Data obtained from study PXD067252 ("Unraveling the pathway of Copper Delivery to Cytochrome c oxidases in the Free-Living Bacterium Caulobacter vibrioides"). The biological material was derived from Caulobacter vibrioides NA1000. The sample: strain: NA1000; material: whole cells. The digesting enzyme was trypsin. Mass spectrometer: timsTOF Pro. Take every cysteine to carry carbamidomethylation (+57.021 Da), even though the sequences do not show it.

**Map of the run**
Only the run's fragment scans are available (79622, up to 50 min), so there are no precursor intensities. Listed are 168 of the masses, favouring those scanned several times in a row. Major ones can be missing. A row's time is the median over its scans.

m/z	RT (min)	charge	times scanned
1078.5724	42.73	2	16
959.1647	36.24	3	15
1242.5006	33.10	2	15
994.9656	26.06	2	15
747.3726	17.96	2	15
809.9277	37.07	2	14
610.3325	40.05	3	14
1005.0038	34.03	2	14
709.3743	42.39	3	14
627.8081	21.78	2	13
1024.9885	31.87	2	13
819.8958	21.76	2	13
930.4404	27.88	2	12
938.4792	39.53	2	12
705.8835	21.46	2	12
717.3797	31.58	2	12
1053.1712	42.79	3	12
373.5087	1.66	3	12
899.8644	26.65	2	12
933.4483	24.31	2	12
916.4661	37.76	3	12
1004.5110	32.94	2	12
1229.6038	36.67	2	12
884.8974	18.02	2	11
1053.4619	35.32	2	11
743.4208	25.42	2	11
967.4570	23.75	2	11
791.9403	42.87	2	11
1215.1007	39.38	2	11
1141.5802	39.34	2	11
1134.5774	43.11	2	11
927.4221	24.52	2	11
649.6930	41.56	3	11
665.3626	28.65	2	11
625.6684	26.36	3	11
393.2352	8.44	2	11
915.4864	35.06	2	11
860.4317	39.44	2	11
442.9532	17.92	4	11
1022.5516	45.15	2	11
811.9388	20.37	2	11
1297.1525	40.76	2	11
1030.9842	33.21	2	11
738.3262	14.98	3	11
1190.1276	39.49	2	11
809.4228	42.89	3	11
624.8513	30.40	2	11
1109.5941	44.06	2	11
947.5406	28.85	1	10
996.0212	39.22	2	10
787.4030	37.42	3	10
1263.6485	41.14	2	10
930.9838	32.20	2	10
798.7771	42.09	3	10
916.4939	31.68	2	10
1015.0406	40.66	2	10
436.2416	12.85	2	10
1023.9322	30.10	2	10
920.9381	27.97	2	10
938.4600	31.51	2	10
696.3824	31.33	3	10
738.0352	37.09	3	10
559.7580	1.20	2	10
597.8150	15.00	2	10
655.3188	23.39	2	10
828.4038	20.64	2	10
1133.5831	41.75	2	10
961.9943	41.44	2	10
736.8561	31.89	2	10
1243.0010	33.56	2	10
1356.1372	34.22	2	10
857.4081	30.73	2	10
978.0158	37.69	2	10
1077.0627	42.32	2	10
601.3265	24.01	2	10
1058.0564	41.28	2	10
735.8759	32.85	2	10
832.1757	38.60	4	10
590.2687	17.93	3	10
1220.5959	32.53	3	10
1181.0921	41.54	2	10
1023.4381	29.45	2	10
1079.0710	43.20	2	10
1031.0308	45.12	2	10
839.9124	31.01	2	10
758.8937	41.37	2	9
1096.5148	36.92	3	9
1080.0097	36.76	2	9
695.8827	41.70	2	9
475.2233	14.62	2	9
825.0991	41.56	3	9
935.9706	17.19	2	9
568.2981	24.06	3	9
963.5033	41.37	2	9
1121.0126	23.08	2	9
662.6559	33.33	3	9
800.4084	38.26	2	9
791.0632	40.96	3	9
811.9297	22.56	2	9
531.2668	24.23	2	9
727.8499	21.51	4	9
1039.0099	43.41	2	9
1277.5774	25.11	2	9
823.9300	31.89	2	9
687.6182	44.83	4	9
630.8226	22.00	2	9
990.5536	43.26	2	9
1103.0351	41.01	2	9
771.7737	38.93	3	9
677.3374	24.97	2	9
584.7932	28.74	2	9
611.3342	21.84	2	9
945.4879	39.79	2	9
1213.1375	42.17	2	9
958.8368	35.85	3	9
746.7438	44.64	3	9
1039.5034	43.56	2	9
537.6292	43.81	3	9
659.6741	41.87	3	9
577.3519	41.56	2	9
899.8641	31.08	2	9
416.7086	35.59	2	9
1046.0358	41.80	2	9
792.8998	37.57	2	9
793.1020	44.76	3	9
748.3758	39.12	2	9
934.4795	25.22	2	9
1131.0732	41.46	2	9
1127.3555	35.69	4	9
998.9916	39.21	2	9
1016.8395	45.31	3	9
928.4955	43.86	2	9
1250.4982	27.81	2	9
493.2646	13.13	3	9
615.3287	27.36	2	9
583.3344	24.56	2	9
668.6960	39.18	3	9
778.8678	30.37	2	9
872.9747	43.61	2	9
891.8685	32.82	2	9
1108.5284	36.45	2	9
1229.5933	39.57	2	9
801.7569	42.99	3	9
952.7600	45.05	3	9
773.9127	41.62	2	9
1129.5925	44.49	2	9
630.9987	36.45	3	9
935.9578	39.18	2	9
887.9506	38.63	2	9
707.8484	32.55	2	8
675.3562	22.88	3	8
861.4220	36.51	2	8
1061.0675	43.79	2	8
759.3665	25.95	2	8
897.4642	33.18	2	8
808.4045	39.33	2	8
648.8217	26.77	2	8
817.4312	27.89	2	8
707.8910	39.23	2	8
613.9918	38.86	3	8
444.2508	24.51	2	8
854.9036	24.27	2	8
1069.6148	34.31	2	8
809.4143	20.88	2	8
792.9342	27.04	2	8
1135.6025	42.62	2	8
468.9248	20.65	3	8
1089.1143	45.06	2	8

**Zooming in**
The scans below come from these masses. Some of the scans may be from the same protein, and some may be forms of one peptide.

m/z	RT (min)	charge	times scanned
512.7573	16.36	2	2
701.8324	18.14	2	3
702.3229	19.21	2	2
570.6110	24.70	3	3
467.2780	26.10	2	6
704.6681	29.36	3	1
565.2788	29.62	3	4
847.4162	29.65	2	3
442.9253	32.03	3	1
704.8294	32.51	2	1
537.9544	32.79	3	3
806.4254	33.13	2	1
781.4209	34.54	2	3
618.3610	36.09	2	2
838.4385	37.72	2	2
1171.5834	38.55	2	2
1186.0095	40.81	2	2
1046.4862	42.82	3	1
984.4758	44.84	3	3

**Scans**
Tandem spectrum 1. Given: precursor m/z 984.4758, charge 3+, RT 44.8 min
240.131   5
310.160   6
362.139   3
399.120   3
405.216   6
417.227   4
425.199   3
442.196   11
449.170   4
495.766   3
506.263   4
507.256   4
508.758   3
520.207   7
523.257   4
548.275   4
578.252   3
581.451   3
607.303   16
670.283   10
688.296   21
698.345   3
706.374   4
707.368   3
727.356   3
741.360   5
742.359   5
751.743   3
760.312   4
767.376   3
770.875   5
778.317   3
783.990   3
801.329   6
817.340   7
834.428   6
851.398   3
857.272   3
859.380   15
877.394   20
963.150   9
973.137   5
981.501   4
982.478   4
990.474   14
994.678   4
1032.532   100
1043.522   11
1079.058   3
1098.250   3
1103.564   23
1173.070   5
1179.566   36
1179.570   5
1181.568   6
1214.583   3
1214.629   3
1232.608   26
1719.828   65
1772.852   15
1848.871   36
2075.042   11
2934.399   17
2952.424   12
Proposed sequence: EGLTFDDVLLEPAASDVM[Oxidation]PTQVTTETR
Assignment confidence: 99%
Source protein: Inosine-5'-monophosphate dehydrogenase (guaB, A0A0H3C768)
Ions assigned: 405.216 (y3), 506.263 (y4), 607.303 (y5), 706.374 (y6), 834.428 (y7), 1032.532 (y9), 1179.566 (y10), 1719.828 (y16), 1848.871 (y17), 2075.042 (y19), 548.275 (b5), 778.317 (b7), 877.394 (b8), 990.474 (b9), 1103.564 (b10), 1232.608 (b11), 1772.852 (b17), 767.376 (y14-H2O^2), 851.398 (y16-H2O^2), 1079.058 (y20-NH3^2), 760.312 (b7-H2O), 859.380 (b8-H2O), 1214.583 (b11-H2O), 963.150 (prec-CH4SO^3), 362.139 (internal DVM[Oxidation]), 442.196 (internal PAASD), 449.170 (internal SDVM[Oxidation])

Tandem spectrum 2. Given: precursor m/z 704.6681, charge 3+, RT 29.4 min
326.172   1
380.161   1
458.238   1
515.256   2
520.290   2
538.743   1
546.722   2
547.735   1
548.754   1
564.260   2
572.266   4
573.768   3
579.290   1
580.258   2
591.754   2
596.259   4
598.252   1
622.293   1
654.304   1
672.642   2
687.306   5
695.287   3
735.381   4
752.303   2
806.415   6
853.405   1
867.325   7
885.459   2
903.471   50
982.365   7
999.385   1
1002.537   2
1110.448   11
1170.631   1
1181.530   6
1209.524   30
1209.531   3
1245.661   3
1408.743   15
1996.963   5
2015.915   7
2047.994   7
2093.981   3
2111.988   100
Proposed sequence: DM[Oxidation]RFEGDDKVPASQLMTR
Assignment confidence: 99%
Source protein: Inosine-5'-monophosphate dehydrogenase (guaB, A0A0H3C768)
Ions assigned: 520.290 (y4), 735.381 (y6), 806.415 (y7), 903.471 (y8), 1002.537 (y9), 1245.661 (y11), 1996.963 (y17), 695.287 (b5), 752.303 (b6), 867.325 (b7), 982.365 (b8), 1110.448 (b9), 1209.524 (b10), 853.405 (b15^2), 885.459 (y8-H2O), 546.722 (b9-H2O^2), 596.259 (b10-H2O^2), 1181.530 (a10), 2111.988 (prec), 580.258 (internal M[Oxidation]RFE)
Another precursor seems to contribute: TKPHDPLYEPHLDGQDGDLDGGPGER/4 at m/z 704.58, with 458.238 (y4), 515.256 (y5), 579.290 (b5), 687.306 (y7), 2015.915 (b18)

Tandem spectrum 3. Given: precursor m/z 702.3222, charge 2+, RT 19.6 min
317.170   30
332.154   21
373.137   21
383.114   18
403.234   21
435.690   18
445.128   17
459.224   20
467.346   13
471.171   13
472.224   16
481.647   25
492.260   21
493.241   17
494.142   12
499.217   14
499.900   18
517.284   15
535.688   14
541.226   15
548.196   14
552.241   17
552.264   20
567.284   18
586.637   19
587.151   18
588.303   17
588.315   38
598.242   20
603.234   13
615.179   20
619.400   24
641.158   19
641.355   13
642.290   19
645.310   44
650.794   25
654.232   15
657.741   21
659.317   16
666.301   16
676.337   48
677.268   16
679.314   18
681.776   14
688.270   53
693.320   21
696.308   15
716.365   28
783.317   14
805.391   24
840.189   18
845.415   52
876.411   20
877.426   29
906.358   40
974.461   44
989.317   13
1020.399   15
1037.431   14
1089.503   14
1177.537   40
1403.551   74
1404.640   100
Proposed sequence: NLSN[Deamidated]EEQADQVR
Assignment confidence: 50%
Competing matches: N[Deamidated]LSNEEQADQVR 20%; another sequence or form 30%
Too few site-determining ions to place the modification firmly.
Source protein: Inosine-5'-monophosphate dehydrogenase (guaB, A0A0H3C768), if the peptide is right
Ions assigned under the best match: 517.284 (y4), 588.315 (y5), 716.365 (y6), 845.415 (y7), 974.461 (y8), 1089.503 (y9), 645.310 (y11^2), 688.270 (b6), 541.226 (b5-H2O), 693.320 (prec-H2O^2)

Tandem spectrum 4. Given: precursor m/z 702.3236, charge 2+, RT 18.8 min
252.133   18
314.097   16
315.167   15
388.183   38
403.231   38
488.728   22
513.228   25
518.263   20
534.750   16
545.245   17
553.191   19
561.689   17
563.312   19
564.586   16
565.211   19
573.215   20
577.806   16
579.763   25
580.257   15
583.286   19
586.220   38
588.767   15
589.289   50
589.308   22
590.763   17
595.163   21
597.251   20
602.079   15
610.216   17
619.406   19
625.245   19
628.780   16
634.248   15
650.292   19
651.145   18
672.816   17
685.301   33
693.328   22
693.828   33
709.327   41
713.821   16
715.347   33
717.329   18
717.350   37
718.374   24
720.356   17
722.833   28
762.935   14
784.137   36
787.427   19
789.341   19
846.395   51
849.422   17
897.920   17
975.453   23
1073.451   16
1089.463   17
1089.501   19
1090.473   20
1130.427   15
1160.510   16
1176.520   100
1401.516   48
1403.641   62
Proposed sequence: NLSNEEQADQ[Deamidated]VR
Assignment confidence: 98%
Source protein: Inosine-5'-monophosphate dehydrogenase (guaB, A0A0H3C768)
Ions assigned: 403.231 (y3), 518.263 (y4), 589.289 (y5), 717.350 (y6), 846.395 (y7), 975.453 (y8), 1089.463 (y9), 545.245 (y9^2), 1176.520 (y10), 588.767 (y10^2), 315.167 (b3), 579.763 (y10-H2O^2), 580.257 (y10-NH3^2), 693.328 (prec-H2O^2), 1403.641 (prec), 693.828 (prec-H2O^2 13C), 1090.473 (y9 13C)

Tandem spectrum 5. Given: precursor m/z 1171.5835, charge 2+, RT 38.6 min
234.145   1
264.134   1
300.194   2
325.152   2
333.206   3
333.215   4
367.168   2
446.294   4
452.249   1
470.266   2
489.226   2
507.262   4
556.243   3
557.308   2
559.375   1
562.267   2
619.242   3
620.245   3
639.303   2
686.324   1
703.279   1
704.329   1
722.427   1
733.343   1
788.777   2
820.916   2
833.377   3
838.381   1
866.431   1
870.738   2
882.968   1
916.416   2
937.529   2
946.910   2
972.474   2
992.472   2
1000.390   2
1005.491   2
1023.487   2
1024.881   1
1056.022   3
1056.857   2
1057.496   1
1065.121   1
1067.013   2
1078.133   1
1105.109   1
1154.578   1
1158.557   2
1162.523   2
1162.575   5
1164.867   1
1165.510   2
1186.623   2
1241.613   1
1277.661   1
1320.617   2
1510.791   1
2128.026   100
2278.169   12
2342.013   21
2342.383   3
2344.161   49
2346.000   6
Proposed sequence: TIPSASM[Oxidation]EPNLYQGDYIIVSK
Assignment confidence: 99%
Source protein: Signal peptidase I (CCNA_01629, A0A0H3C8K1)
Ions assigned: 234.145 (y2), 333.215 (y3), 446.294 (y4), 559.375 (y5), 972.474 (y17^2), 2128.026 (y19), 470.266 (b5), 704.329 (b7), 833.377 (b8), 1320.617 (b12), 1056.022 (y19-NH3^2), 452.249 (b5-H2O), 686.324 (b7-H2O), 866.431 (b9-CH4SO), 1162.575 (prec-H2O^2), 300.194 (internal IVS), 619.242 (internal PSASM[Oxidation]E)

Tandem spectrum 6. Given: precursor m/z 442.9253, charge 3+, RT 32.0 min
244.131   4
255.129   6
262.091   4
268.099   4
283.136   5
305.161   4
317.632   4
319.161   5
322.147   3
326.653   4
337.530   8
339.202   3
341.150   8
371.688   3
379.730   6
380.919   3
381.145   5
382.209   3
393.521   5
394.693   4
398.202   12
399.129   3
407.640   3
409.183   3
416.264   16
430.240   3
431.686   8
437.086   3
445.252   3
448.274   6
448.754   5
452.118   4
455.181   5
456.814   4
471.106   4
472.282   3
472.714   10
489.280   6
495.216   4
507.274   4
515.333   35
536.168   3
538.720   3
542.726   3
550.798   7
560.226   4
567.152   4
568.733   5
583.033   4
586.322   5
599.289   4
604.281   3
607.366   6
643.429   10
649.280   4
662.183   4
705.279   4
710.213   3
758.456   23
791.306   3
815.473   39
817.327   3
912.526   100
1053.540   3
Proposed sequence: LIGMPGDKVQIR
Assignment confidence: 99%
Source protein: Signal peptidase I (CCNA_01629, A0A0H3C8K1)
Ions assigned: 416.264 (y3), 515.333 (y4), 643.429 (y5), 758.456 (y6), 379.730 (y6^2), 815.473 (y7), 912.526 (y8), 550.798 (y10^2), 398.202 (b8-NH3^2), 244.131 (internal DK)

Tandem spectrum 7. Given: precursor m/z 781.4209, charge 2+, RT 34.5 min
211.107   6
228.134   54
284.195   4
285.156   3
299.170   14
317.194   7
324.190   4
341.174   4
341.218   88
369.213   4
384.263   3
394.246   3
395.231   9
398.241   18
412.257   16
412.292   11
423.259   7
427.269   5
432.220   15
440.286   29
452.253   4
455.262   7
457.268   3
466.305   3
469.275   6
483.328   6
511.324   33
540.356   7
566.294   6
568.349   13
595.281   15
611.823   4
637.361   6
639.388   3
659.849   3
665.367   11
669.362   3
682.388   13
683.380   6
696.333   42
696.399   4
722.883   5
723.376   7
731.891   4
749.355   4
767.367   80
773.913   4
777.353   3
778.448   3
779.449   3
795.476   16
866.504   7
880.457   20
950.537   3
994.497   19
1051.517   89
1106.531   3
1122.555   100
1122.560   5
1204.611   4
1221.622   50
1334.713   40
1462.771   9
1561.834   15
Proposed sequence: VQIVAGNIATYDAAR
Assignment confidence: 99%
Source protein: Inosine-5'-monophosphate dehydrogenase (guaB, A0A0H3C768)
Ions assigned: 317.194 (y3), 432.220 (y4), 595.281 (y5), 696.333 (y6), 767.367 (y7), 880.457 (y8), 994.497 (y9), 1051.517 (y10), 1122.555 (y11), 1221.622 (y12), 1334.713 (y13), 1462.771 (y14), 731.891 (y14^2), 228.134 (b2), 341.218 (b3), 440.286 (b4), 511.324 (b5), 568.349 (b6), 682.388 (b7), 795.476 (b8), 866.504 (b9), 749.355 (y7-H2O), 1204.611 (y12-NH3), 722.883 (y14-H2O^2), 723.376 (y14-NH3^2), 211.107 (b2-NH3), 324.190 (b3-NH3), 423.259 (b4-NH3), 665.367 (b7-NH3), 778.448 (b8-NH3), 950.537 (b10-NH3), 412.292 (a4), 483.328 (a5), 1561.834 (prec), 284.195 (internal IVA), 285.156 (internal GNI), 299.170 (internal NIA), 412.257 (internal QIVA)

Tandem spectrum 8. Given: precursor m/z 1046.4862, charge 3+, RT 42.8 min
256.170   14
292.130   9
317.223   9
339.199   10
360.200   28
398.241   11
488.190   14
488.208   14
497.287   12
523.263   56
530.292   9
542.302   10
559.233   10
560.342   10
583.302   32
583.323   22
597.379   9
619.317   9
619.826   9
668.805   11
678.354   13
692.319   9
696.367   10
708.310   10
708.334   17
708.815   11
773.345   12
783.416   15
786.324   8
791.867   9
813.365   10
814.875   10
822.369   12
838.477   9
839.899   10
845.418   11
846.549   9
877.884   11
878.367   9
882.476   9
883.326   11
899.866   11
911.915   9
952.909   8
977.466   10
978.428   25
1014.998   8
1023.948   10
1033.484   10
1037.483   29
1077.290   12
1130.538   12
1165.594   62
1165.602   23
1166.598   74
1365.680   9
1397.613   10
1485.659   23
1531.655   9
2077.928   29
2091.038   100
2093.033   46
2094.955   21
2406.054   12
Proposed sequence: AIAAGASTAMMGSM[Oxidation]FAGTEEAPGEVFLYQGR
Assignment confidence: 80%
Competing matches: AIAAGASTAMM[Oxidation]GSMFAGTEEAPGEVFLYQGR 10%
Too few site-determining ions to place the modification firmly.
Source protein: Inosine-5'-monophosphate dehydrogenase (guaB, A0A0H3C768)
Ions assigned under the best match: 360.200 (y3), 523.263 (y4), 783.416 (y6), 882.476 (y7), 1165.602 (y10), 583.302 (y10^2), 1365.680 (y12), 256.170 (b3), 542.302 (b7), 845.418 (b10), 1033.484 (b12), 1485.659 (b16), 619.317 (y5-NH3), 2406.054 (y22-H2O), 1397.613 (y27-NH3^2), 696.367 (b9-H2O)

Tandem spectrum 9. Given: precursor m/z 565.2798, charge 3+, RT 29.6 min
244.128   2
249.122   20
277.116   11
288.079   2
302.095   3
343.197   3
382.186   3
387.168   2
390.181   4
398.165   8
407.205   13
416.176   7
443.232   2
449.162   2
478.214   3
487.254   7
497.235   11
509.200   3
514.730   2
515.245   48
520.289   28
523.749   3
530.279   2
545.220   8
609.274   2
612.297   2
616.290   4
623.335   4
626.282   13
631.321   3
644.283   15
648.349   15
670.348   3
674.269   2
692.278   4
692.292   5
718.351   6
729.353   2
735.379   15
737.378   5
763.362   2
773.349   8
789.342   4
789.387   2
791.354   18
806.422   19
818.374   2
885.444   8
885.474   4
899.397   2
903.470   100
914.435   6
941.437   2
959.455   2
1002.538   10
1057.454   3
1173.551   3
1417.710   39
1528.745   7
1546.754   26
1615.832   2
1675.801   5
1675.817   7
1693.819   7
Relative to scan 2, the neutral mass is about 418.16 Da lighter. Shared peaks include scan 2's y4, y6, y7, y8 and y9. Shifted by that mass: scan 2's b5 to 277.116 (b2 here), b7 to 449.162 (b4 here), b9 to 692.292 (b6 here), b10 to 791.354 (b7 here).
Proposed sequence: FEGDDKVPASQLMTR
Assignment confidence: 99%
Source protein: Inosine-5'-monophosphate dehydrogenase (guaB, A0A0H3C768)
Ions assigned: 407.205 (y3), 520.289 (y4), 648.349 (y5), 735.379 (y6), 806.422 (y7), 903.470 (y8), 1002.538 (y9), 623.335 (y11^2), 1417.710 (y13), 1546.754 (y14), 277.116 (b2), 449.162 (b4), 692.292 (b6), 791.354 (b7), 959.455 (b9), 523.749 (b10^2), 390.181 (y3-NH3), 631.321 (y5-NH3), 718.351 (y6-NH3), 789.387 (y7-NH3), 443.232 (y8-H2O^2), 1528.745 (y14-H2O), 674.269 (b6-H2O), 773.349 (b7-H2O), 941.437 (b9-H2O), 514.730 (b10-H2O^2), 249.122 (a2), 763.362 (a7), 1693.819 (prec), 244.128 (internal DK), 302.095 (internal EGD), 343.197 (internal DKV), 416.176 (internal GDDK)

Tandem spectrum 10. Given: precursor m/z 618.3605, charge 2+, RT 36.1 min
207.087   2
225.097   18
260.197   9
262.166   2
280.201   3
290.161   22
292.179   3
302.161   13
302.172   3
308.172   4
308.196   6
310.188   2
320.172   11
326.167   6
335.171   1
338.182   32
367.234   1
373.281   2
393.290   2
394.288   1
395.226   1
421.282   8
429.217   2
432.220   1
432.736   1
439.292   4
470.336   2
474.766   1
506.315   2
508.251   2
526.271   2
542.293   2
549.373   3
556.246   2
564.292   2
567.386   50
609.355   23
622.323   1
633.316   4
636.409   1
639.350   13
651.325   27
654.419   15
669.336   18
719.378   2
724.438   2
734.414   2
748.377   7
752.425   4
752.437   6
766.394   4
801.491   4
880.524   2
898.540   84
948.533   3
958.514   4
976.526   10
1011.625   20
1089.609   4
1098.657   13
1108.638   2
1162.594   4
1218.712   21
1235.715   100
Proposed sequence: HSIPFSPPIIK
Assignment confidence: 99%
Source protein: Signal peptidase I (CCNA_01629, A0A0H3C8K1)
Ions assigned: 260.197 (y2), 373.281 (y3), 470.336 (y4), 567.386 (y5), 654.419 (y6), 801.491 (y7), 898.540 (y8), 1011.625 (y9), 506.315 (y9^2), 1098.657 (y10), 225.097 (b2), 338.182 (b3), 669.336 (b6), 335.171 (b6^2), 766.394 (b7), 432.220 (b8^2), 976.526 (b9), 1089.609 (b10), 636.409 (y6-H2O), 880.524 (y8-H2O), 207.087 (b2-H2O), 320.172 (b3-H2O), 564.292 (b5-H2O), 651.325 (b6-H2O), 326.167 (b6-H2O^2), 748.377 (b7-H2O), 958.514 (b9-H2O), 310.188 (a3), 948.533 (a9), 609.355 (prec-H2O^2), 1235.715 (prec), 308.196 (internal PPI), 395.226 (internal SPPI), 421.282 (internal PPII), 639.350 (internal PFSPPI)

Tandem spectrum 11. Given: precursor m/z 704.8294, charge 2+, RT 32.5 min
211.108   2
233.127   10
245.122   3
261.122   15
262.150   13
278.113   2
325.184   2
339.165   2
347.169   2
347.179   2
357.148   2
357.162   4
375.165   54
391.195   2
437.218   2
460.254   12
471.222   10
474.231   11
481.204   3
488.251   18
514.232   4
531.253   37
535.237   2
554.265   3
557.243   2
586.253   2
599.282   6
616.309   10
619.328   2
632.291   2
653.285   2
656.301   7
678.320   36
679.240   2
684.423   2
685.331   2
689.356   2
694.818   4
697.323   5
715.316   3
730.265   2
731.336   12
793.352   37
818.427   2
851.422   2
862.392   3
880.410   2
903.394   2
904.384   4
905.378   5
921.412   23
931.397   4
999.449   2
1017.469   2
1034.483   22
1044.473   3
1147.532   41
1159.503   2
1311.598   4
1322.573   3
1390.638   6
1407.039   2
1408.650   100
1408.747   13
Proposed sequence: PYNIQDFGPDSR
Assignment confidence: 99%
Source protein: Signal peptidase I (CCNA_01629, A0A0H3C8K1)
Ions assigned: 262.150 (y2), 474.231 (y4), 531.253 (y5), 678.320 (y6), 793.352 (y7), 921.412 (y8), 1034.483 (y9), 1311.598 (y11), 656.301 (y11^2), 261.122 (b2), 375.165 (b3), 488.251 (b4), 616.309 (b5), 731.336 (b6), 245.122 (y2-NH3), 903.394 (y8-H2O), 904.384 (y8-NH3), 1017.469 (y9-NH3), 471.222 (b4-NH3), 599.282 (b5-NH3), 233.127 (a2), 347.169 (a3), 460.254 (a4), 1408.650 (prec), 278.113 (internal YN), 391.195 (internal YNI)

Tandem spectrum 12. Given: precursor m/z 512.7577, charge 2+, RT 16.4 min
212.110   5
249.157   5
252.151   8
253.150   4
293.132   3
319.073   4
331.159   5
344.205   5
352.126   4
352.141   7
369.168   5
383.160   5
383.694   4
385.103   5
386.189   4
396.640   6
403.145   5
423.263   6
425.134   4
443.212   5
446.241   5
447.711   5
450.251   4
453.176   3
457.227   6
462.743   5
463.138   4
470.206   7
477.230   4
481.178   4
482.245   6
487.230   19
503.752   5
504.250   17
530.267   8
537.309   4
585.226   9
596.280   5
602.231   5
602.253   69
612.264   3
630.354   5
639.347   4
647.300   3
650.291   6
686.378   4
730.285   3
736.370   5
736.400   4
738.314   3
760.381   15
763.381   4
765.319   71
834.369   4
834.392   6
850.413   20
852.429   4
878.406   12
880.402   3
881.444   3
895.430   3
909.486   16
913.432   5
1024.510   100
Proposed sequence: DNRTDYIK
Assignment confidence: 99%
Source protein: Signal peptidase I (CCNA_01629, A0A0H3C8K1)
Ions assigned: 423.263 (y3), 639.347 (y5), 909.486 (y7), 487.230 (b4), 602.253 (b5), 765.319 (b6), 383.160 (b6^2), 878.406 (b7), 446.241 (y7-H2O^2), 470.206 (b4-NH3), 585.226 (b5-NH3), 850.413 (a7), 503.752 (prec-H2O^2), 504.250 (prec-NH3^2), 1024.510 (prec)

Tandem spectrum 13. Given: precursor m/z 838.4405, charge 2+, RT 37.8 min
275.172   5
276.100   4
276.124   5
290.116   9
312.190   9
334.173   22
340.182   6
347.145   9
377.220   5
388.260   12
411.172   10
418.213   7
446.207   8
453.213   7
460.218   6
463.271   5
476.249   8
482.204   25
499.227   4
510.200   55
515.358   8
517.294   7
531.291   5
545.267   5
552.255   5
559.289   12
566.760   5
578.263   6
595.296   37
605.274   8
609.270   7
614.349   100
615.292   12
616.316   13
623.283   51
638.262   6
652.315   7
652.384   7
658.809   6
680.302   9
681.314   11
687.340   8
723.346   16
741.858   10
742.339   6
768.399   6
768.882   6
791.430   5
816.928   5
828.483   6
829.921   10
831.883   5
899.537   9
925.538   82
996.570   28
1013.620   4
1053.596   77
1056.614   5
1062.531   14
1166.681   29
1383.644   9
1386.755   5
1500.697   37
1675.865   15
Proposed sequence: AAM[Oxidation]GYLGAPTIPELQK
Assignment confidence: 99%
Source protein: Inosine-5'-monophosphate dehydrogenase (guaB, A0A0H3C768)
Ions assigned: 275.172 (y2), 388.260 (y3), 517.294 (y4), 614.349 (y5), 828.483 (y7), 925.538 (y8), 463.271 (y8^2), 996.570 (y9), 1053.596 (y10), 1166.681 (y11), 1386.755 (y13), 290.116 (b3), 347.145 (b4), 510.200 (b5), 623.283 (b6), 680.302 (b7), 1062.531 (b11), 559.289 (b6-CH4SO), 605.274 (b6-H2O), 687.340 (b8-CH4SO), 482.204 (a5), 652.315 (a7), 829.921 (prec-NH3^2), 1675.865 (prec), 276.100 (internal AM[Oxidation]G), 312.190 (internal PTI), 334.173 (internal GYL)

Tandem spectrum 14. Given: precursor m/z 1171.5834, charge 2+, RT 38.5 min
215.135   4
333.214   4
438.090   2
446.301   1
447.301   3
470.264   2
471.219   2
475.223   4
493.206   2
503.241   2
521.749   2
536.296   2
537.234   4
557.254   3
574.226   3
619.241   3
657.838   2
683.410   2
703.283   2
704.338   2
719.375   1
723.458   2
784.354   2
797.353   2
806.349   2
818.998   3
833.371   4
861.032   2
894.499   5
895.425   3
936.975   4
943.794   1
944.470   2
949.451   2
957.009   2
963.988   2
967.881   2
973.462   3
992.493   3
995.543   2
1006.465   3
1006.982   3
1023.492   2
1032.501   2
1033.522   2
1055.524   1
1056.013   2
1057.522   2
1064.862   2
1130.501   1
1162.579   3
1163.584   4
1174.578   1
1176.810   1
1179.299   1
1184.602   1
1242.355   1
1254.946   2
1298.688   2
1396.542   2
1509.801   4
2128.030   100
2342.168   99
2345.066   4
Same precursor as scan 5 and at about the same time. Recurring here: that scan's b5, b7, b8, y3, y4 and y19.
Proposed sequence: TIPSASM[Oxidation]EPNLYQGDYIIVSK
Assignment confidence: 90%
Source protein: Signal peptidase I (CCNA_01629, A0A0H3C8K1)
Ions assigned: 333.214 (y3), 446.301 (y4), 894.499 (y8), 1298.688 (y11), 1509.801 (y13), 936.975 (y16^2), 2128.030 (y19), 215.135 (b2), 470.264 (b5), 704.338 (b7), 833.371 (b8), 1006.982 (y18-H2O^2), 1055.524 (y19-H2O^2), 1056.013 (y19-NH3^2), 1162.579 (prec-H2O^2), 2342.168 (prec), 619.241 (internal PSASM[Oxidation]E)

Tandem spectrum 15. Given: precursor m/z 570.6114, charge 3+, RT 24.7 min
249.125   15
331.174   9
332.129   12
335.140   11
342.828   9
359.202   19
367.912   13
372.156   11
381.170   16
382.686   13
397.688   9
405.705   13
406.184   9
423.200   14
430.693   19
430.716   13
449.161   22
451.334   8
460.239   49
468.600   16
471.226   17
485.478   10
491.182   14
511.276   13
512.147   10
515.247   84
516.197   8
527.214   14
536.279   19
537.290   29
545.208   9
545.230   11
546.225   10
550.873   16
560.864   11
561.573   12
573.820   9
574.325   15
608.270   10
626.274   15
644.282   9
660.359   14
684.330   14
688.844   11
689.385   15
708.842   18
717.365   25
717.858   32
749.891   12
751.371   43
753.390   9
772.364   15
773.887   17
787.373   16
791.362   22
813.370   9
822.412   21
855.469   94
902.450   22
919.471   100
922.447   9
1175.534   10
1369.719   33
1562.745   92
Relative to scan 9, the neutral mass is about 15.99 Da heavier. Recurring here: that scan's b4 and b7. Moved by the same mass: scan 9's y3 to 423.200, y4 to 536.279, y6 to 751.371, y7 to 822.412, y8 to 919.471.
Proposed sequence: FEGDDKVPASQLM[Oxidation]TR
Assignment confidence: 99%
Source protein: Inosine-5'-monophosphate dehydrogenase (guaB, A0A0H3C768)
Ions assigned: 423.200 (y3), 536.279 (y4), 751.371 (y6), 822.412 (y7), 919.471 (y8), 460.239 (y8^2), 573.820 (y10^2), 688.844 (y12^2), 717.365 (y13^2), 1562.745 (y14), 449.161 (b4), 791.362 (b7), 359.202 (y3-CH4SO), 855.469 (y8-CH4SO), 902.450 (y8-NH3), 708.842 (y13-NH3^2), 471.226 (b9-H2O^2), 249.125 (a2)

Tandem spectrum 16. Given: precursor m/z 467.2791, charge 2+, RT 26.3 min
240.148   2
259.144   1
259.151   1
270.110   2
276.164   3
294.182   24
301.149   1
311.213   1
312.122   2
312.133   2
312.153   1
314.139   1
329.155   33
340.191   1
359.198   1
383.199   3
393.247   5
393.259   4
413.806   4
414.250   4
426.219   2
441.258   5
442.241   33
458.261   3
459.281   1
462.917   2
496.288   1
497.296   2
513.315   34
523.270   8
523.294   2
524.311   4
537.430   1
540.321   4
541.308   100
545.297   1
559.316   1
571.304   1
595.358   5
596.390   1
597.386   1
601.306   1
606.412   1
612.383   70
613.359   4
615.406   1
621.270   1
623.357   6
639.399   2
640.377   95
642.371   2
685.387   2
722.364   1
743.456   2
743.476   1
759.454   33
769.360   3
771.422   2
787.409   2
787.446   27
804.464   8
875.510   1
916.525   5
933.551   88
Proposed sequence: RGDIVVFK
Assignment confidence: 99%
Source protein: Signal peptidase I (CCNA_01629, A0A0H3C8K1)
Ions assigned: 294.182 (y2), 393.247 (y3), 329.155 (b3), 442.241 (b4), 541.308 (b5), 640.377 (b6), 787.446 (b7), 312.133 (b3-NH3), 523.294 (b5-H2O), 623.357 (b6-NH3), 513.315 (a5), 612.383 (a6), 759.454 (a7), 933.551 (prec)

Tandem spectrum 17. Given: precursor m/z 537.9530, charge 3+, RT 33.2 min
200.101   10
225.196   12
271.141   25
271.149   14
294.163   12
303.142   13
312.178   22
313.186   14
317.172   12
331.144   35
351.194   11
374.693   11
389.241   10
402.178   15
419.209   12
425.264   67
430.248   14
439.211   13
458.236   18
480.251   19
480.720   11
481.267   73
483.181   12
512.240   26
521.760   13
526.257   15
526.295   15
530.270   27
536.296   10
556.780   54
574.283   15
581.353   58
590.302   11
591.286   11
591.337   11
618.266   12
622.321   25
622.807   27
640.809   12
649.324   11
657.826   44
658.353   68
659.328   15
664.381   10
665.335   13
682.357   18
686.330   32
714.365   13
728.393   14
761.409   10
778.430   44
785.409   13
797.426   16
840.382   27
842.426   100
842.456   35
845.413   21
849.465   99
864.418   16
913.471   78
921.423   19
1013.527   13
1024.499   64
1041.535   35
Proposed sequence: LAIAMAQAGGM[Oxidation]GVLHR
Assignment confidence: 99%
Source protein: Inosine-5'-monophosphate dehydrogenase (guaB, A0A0H3C768)
Ions assigned: 312.178 (y2), 425.264 (y3), 581.353 (y5), 728.393 (y6), 785.409 (y7), 842.426 (y8), 913.471 (y9), 1041.535 (y10), 556.780 (y11^2), 657.826 (y13^2), 714.365 (y14^2), 778.430 (y8-CH4SO), 849.465 (y9-CH4SO), 1024.499 (y10-NH3), 682.357 (b7-NH3), 271.141 (internal AQA), 331.144 (internal MAQ)

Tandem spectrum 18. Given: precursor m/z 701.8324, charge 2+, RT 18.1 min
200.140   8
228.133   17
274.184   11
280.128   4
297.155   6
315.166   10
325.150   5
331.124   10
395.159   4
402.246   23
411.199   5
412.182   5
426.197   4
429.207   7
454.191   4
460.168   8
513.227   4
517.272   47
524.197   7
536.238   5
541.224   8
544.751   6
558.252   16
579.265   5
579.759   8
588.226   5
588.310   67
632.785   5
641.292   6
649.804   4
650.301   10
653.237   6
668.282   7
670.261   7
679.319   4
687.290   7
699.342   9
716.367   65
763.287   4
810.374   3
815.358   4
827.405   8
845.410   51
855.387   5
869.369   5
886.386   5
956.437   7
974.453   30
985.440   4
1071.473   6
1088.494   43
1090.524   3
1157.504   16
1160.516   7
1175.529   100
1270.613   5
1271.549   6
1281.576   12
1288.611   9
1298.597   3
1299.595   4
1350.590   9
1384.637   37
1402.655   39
Relative to scan 4, this peptide measures about 0.98 Da lighter. Recurring here: that scan's b3. Shifted by that mass: that scan's y3 to 402.246, y4 to 517.272, y5 to 588.310, y6 to 716.367, y7 to 845.410.
Proposed sequence: NLSNEEQADQVR
Assignment confidence: 99%
Source protein: Inosine-5'-monophosphate dehydrogenase (guaB, A0A0H3C768)
Ions assigned: 274.184 (y2), 402.246 (y3), 517.272 (y4), 588.310 (y5), 716.367 (y6), 845.410 (y7), 974.453 (y8), 1088.494 (y9), 544.751 (y9^2), 1175.529 (y10), 1288.611 (y11), 228.133 (b2), 315.166 (b3), 429.207 (b4), 558.252 (b5), 687.290 (b6), 815.358 (b7), 886.386 (b8), 699.342 (y6-NH3), 827.405 (y7-H2O), 956.437 (y8-H2O), 1071.473 (y9-NH3), 536.238 (y9-NH3^2), 579.265 (y10-H2O^2), 579.759 (y10-NH3^2), 297.155 (b3-H2O), 411.199 (b4-H2O), 412.182 (b4-NH3), 541.224 (b5-NH3), 670.261 (b6-NH3), 869.369 (b8-NH3), 200.140 (a2), 1402.655 (prec), 331.124 (internal SNE), 460.168 (internal SNEE)

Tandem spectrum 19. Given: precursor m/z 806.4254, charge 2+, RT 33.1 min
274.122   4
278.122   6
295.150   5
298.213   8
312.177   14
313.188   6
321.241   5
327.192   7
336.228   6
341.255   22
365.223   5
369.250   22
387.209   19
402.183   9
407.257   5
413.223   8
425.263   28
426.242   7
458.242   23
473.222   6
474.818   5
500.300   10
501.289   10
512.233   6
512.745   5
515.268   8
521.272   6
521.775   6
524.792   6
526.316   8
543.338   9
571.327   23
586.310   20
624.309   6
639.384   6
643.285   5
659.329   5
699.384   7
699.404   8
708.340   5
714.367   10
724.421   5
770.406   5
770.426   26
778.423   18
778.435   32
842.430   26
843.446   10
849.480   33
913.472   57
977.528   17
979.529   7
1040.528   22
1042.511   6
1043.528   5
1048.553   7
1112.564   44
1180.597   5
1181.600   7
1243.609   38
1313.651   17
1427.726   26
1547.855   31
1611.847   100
The same neutral mass as scan 17, at another charge and at about the same time. Shared peaks include scan 17's y2, y3, y8, y9 and y14^2.
Proposed sequence: LAIAMAQAGGM[Oxidation]GVLHR
Assignment confidence: 99%
Source protein: Inosine-5'-monophosphate dehydrogenase (guaB, A0A0H3C768)
Ions assigned: 312.177 (y2), 425.263 (y3), 842.430 (y8), 913.472 (y9), 521.272 (y10^2), 1112.564 (y11), 1243.609 (y12), 1427.726 (y14), 714.367 (y14^2), 298.213 (b3), 369.250 (b4), 571.327 (b6), 699.384 (b7), 770.426 (b8), 295.150 (y2-NH3), 778.435 (y8-CH4SO), 977.528 (y10-CH4SO), 341.255 (a4), 1611.847 (prec), 274.122 (internal AMA), 387.209 (internal AIAM), 402.183 (internal AMAQ), 521.775 (y10^2 13C)

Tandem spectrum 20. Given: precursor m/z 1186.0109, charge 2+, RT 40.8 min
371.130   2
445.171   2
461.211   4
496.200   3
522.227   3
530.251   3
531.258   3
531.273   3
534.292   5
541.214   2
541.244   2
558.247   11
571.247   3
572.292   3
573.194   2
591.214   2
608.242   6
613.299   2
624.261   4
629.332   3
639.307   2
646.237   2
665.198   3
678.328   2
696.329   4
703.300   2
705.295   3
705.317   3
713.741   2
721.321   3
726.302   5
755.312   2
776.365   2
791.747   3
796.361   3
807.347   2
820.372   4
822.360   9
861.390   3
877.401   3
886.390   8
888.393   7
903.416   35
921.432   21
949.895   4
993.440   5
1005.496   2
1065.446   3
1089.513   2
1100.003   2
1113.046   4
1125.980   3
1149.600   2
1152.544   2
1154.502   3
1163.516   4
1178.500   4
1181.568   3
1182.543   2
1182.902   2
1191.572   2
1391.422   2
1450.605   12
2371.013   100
Proposed sequence: GDNTGIYTVPAGCYFFM[Oxidation]GDNR
Assignment confidence: 99%
Source protein: Signal peptidase I (CCNA_01629, A0A0H3C8K1)
Ions assigned: 461.211 (y4), 608.242 (y5), 755.312 (y6), 1065.446 (y8), 1450.605 (y12), 1100.003 (y19^2), 445.171 (b5), 558.247 (b6), 721.321 (b7), 822.360 (b8), 921.432 (b9), 1089.513 (b11), 591.214 (y5-NH3), 703.300 (b7-H2O), 903.416 (b9-H2O), 2371.013 (prec)

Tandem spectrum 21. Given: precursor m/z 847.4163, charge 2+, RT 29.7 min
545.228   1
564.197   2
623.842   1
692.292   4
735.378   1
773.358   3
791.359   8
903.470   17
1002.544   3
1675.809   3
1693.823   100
The same neutral mass as scan 9, at another charge and at about the same time. Shared peaks include that scan's b6, b7, y6, y8 and y9.
Proposed sequence: FEGDDKVPASQLMTR
Assignment confidence: 90%
Source protein: Inosine-5'-monophosphate dehydrogenase (guaB, A0A0H3C768)
Ions assigned: 735.378 (y6), 903.470 (y8), 1002.544 (y9), 564.197 (b5), 692.292 (b6), 791.359 (b7), 773.358 (b7-H2O), 1693.823 (prec)

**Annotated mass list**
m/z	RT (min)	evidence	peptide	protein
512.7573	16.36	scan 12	DNRTDYIK	Signal peptidase I (A0A0H3C8K1)
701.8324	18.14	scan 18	NLSNEEQADQVR	guaB
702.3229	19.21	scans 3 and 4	NLSNEEQADQ[Deamidated]VR	guaB
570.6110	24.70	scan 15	FEGDDKVPASQLM[Oxidation]TR	guaB
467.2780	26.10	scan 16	RGDIVVFK	Signal peptidase I (A0A0H3C8K1)
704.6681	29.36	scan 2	DM[Oxidation]RFEGDDKVPASQLMTR	guaB
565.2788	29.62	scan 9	FEGDDKVPASQLMTR	guaB
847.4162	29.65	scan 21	FEGDDKVPASQLMTR	guaB
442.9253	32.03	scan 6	LIGMPGDKVQIR	Signal peptidase I (A0A0H3C8K1)
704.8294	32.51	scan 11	PYNIQDFGPDSR	Signal peptidase I (A0A0H3C8K1)
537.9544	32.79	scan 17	LAIAMAQAGGM[Oxidation]GVLHR	guaB
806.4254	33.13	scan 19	LAIAMAQAGGM[Oxidation]GVLHR	guaB
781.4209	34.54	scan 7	VQIVAGNIATYDAAR	guaB
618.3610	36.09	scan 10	HSIPFSPPIIK	Signal peptidase I (A0A0H3C8K1)
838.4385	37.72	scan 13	AAM[Oxidation]GYLGAPTIPELQK	guaB
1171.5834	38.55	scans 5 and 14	TIPSASM[Oxidation]EPNLYQGDYIIVSK	Signal peptidase I (A0A0H3C8K1)
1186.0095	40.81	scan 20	GDNTGIYTVPAGCYFFM[Oxidation]GDNR	Signal peptidase I (A0A0H3C8K1)
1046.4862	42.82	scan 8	AIAAGASTAMMGSM[Oxidation]FAGTEEAPGEVFLYQGR (site uncertain)	guaB
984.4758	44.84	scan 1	EGLTFDDVLLEPAASDVM[Oxidation]PTQVTTETR	guaB

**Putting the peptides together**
- Scans 1, 2, 4, 7, 8, 9, 13, 15, 17, 18, 19 and 21: 8 peptides of Inosine-5'-monophosphate dehydrogenase (guaB, A0A0H3C768). These scans cover residues 5-31, 55-82, 137-154, 269-283, 348-378 and 439-454 of its 487 residues. Scan 3 may belong here too.
- Scans 5, 6, 10, 11, 12, 14, 16 and 20: 7 peptides of Signal peptidase I (CCNA_01629, A0A0H3C8K1). These scans cover residues 46-66, 74-84, 94-101, 105-112, 114-125 and 168-200 of its 281 residues.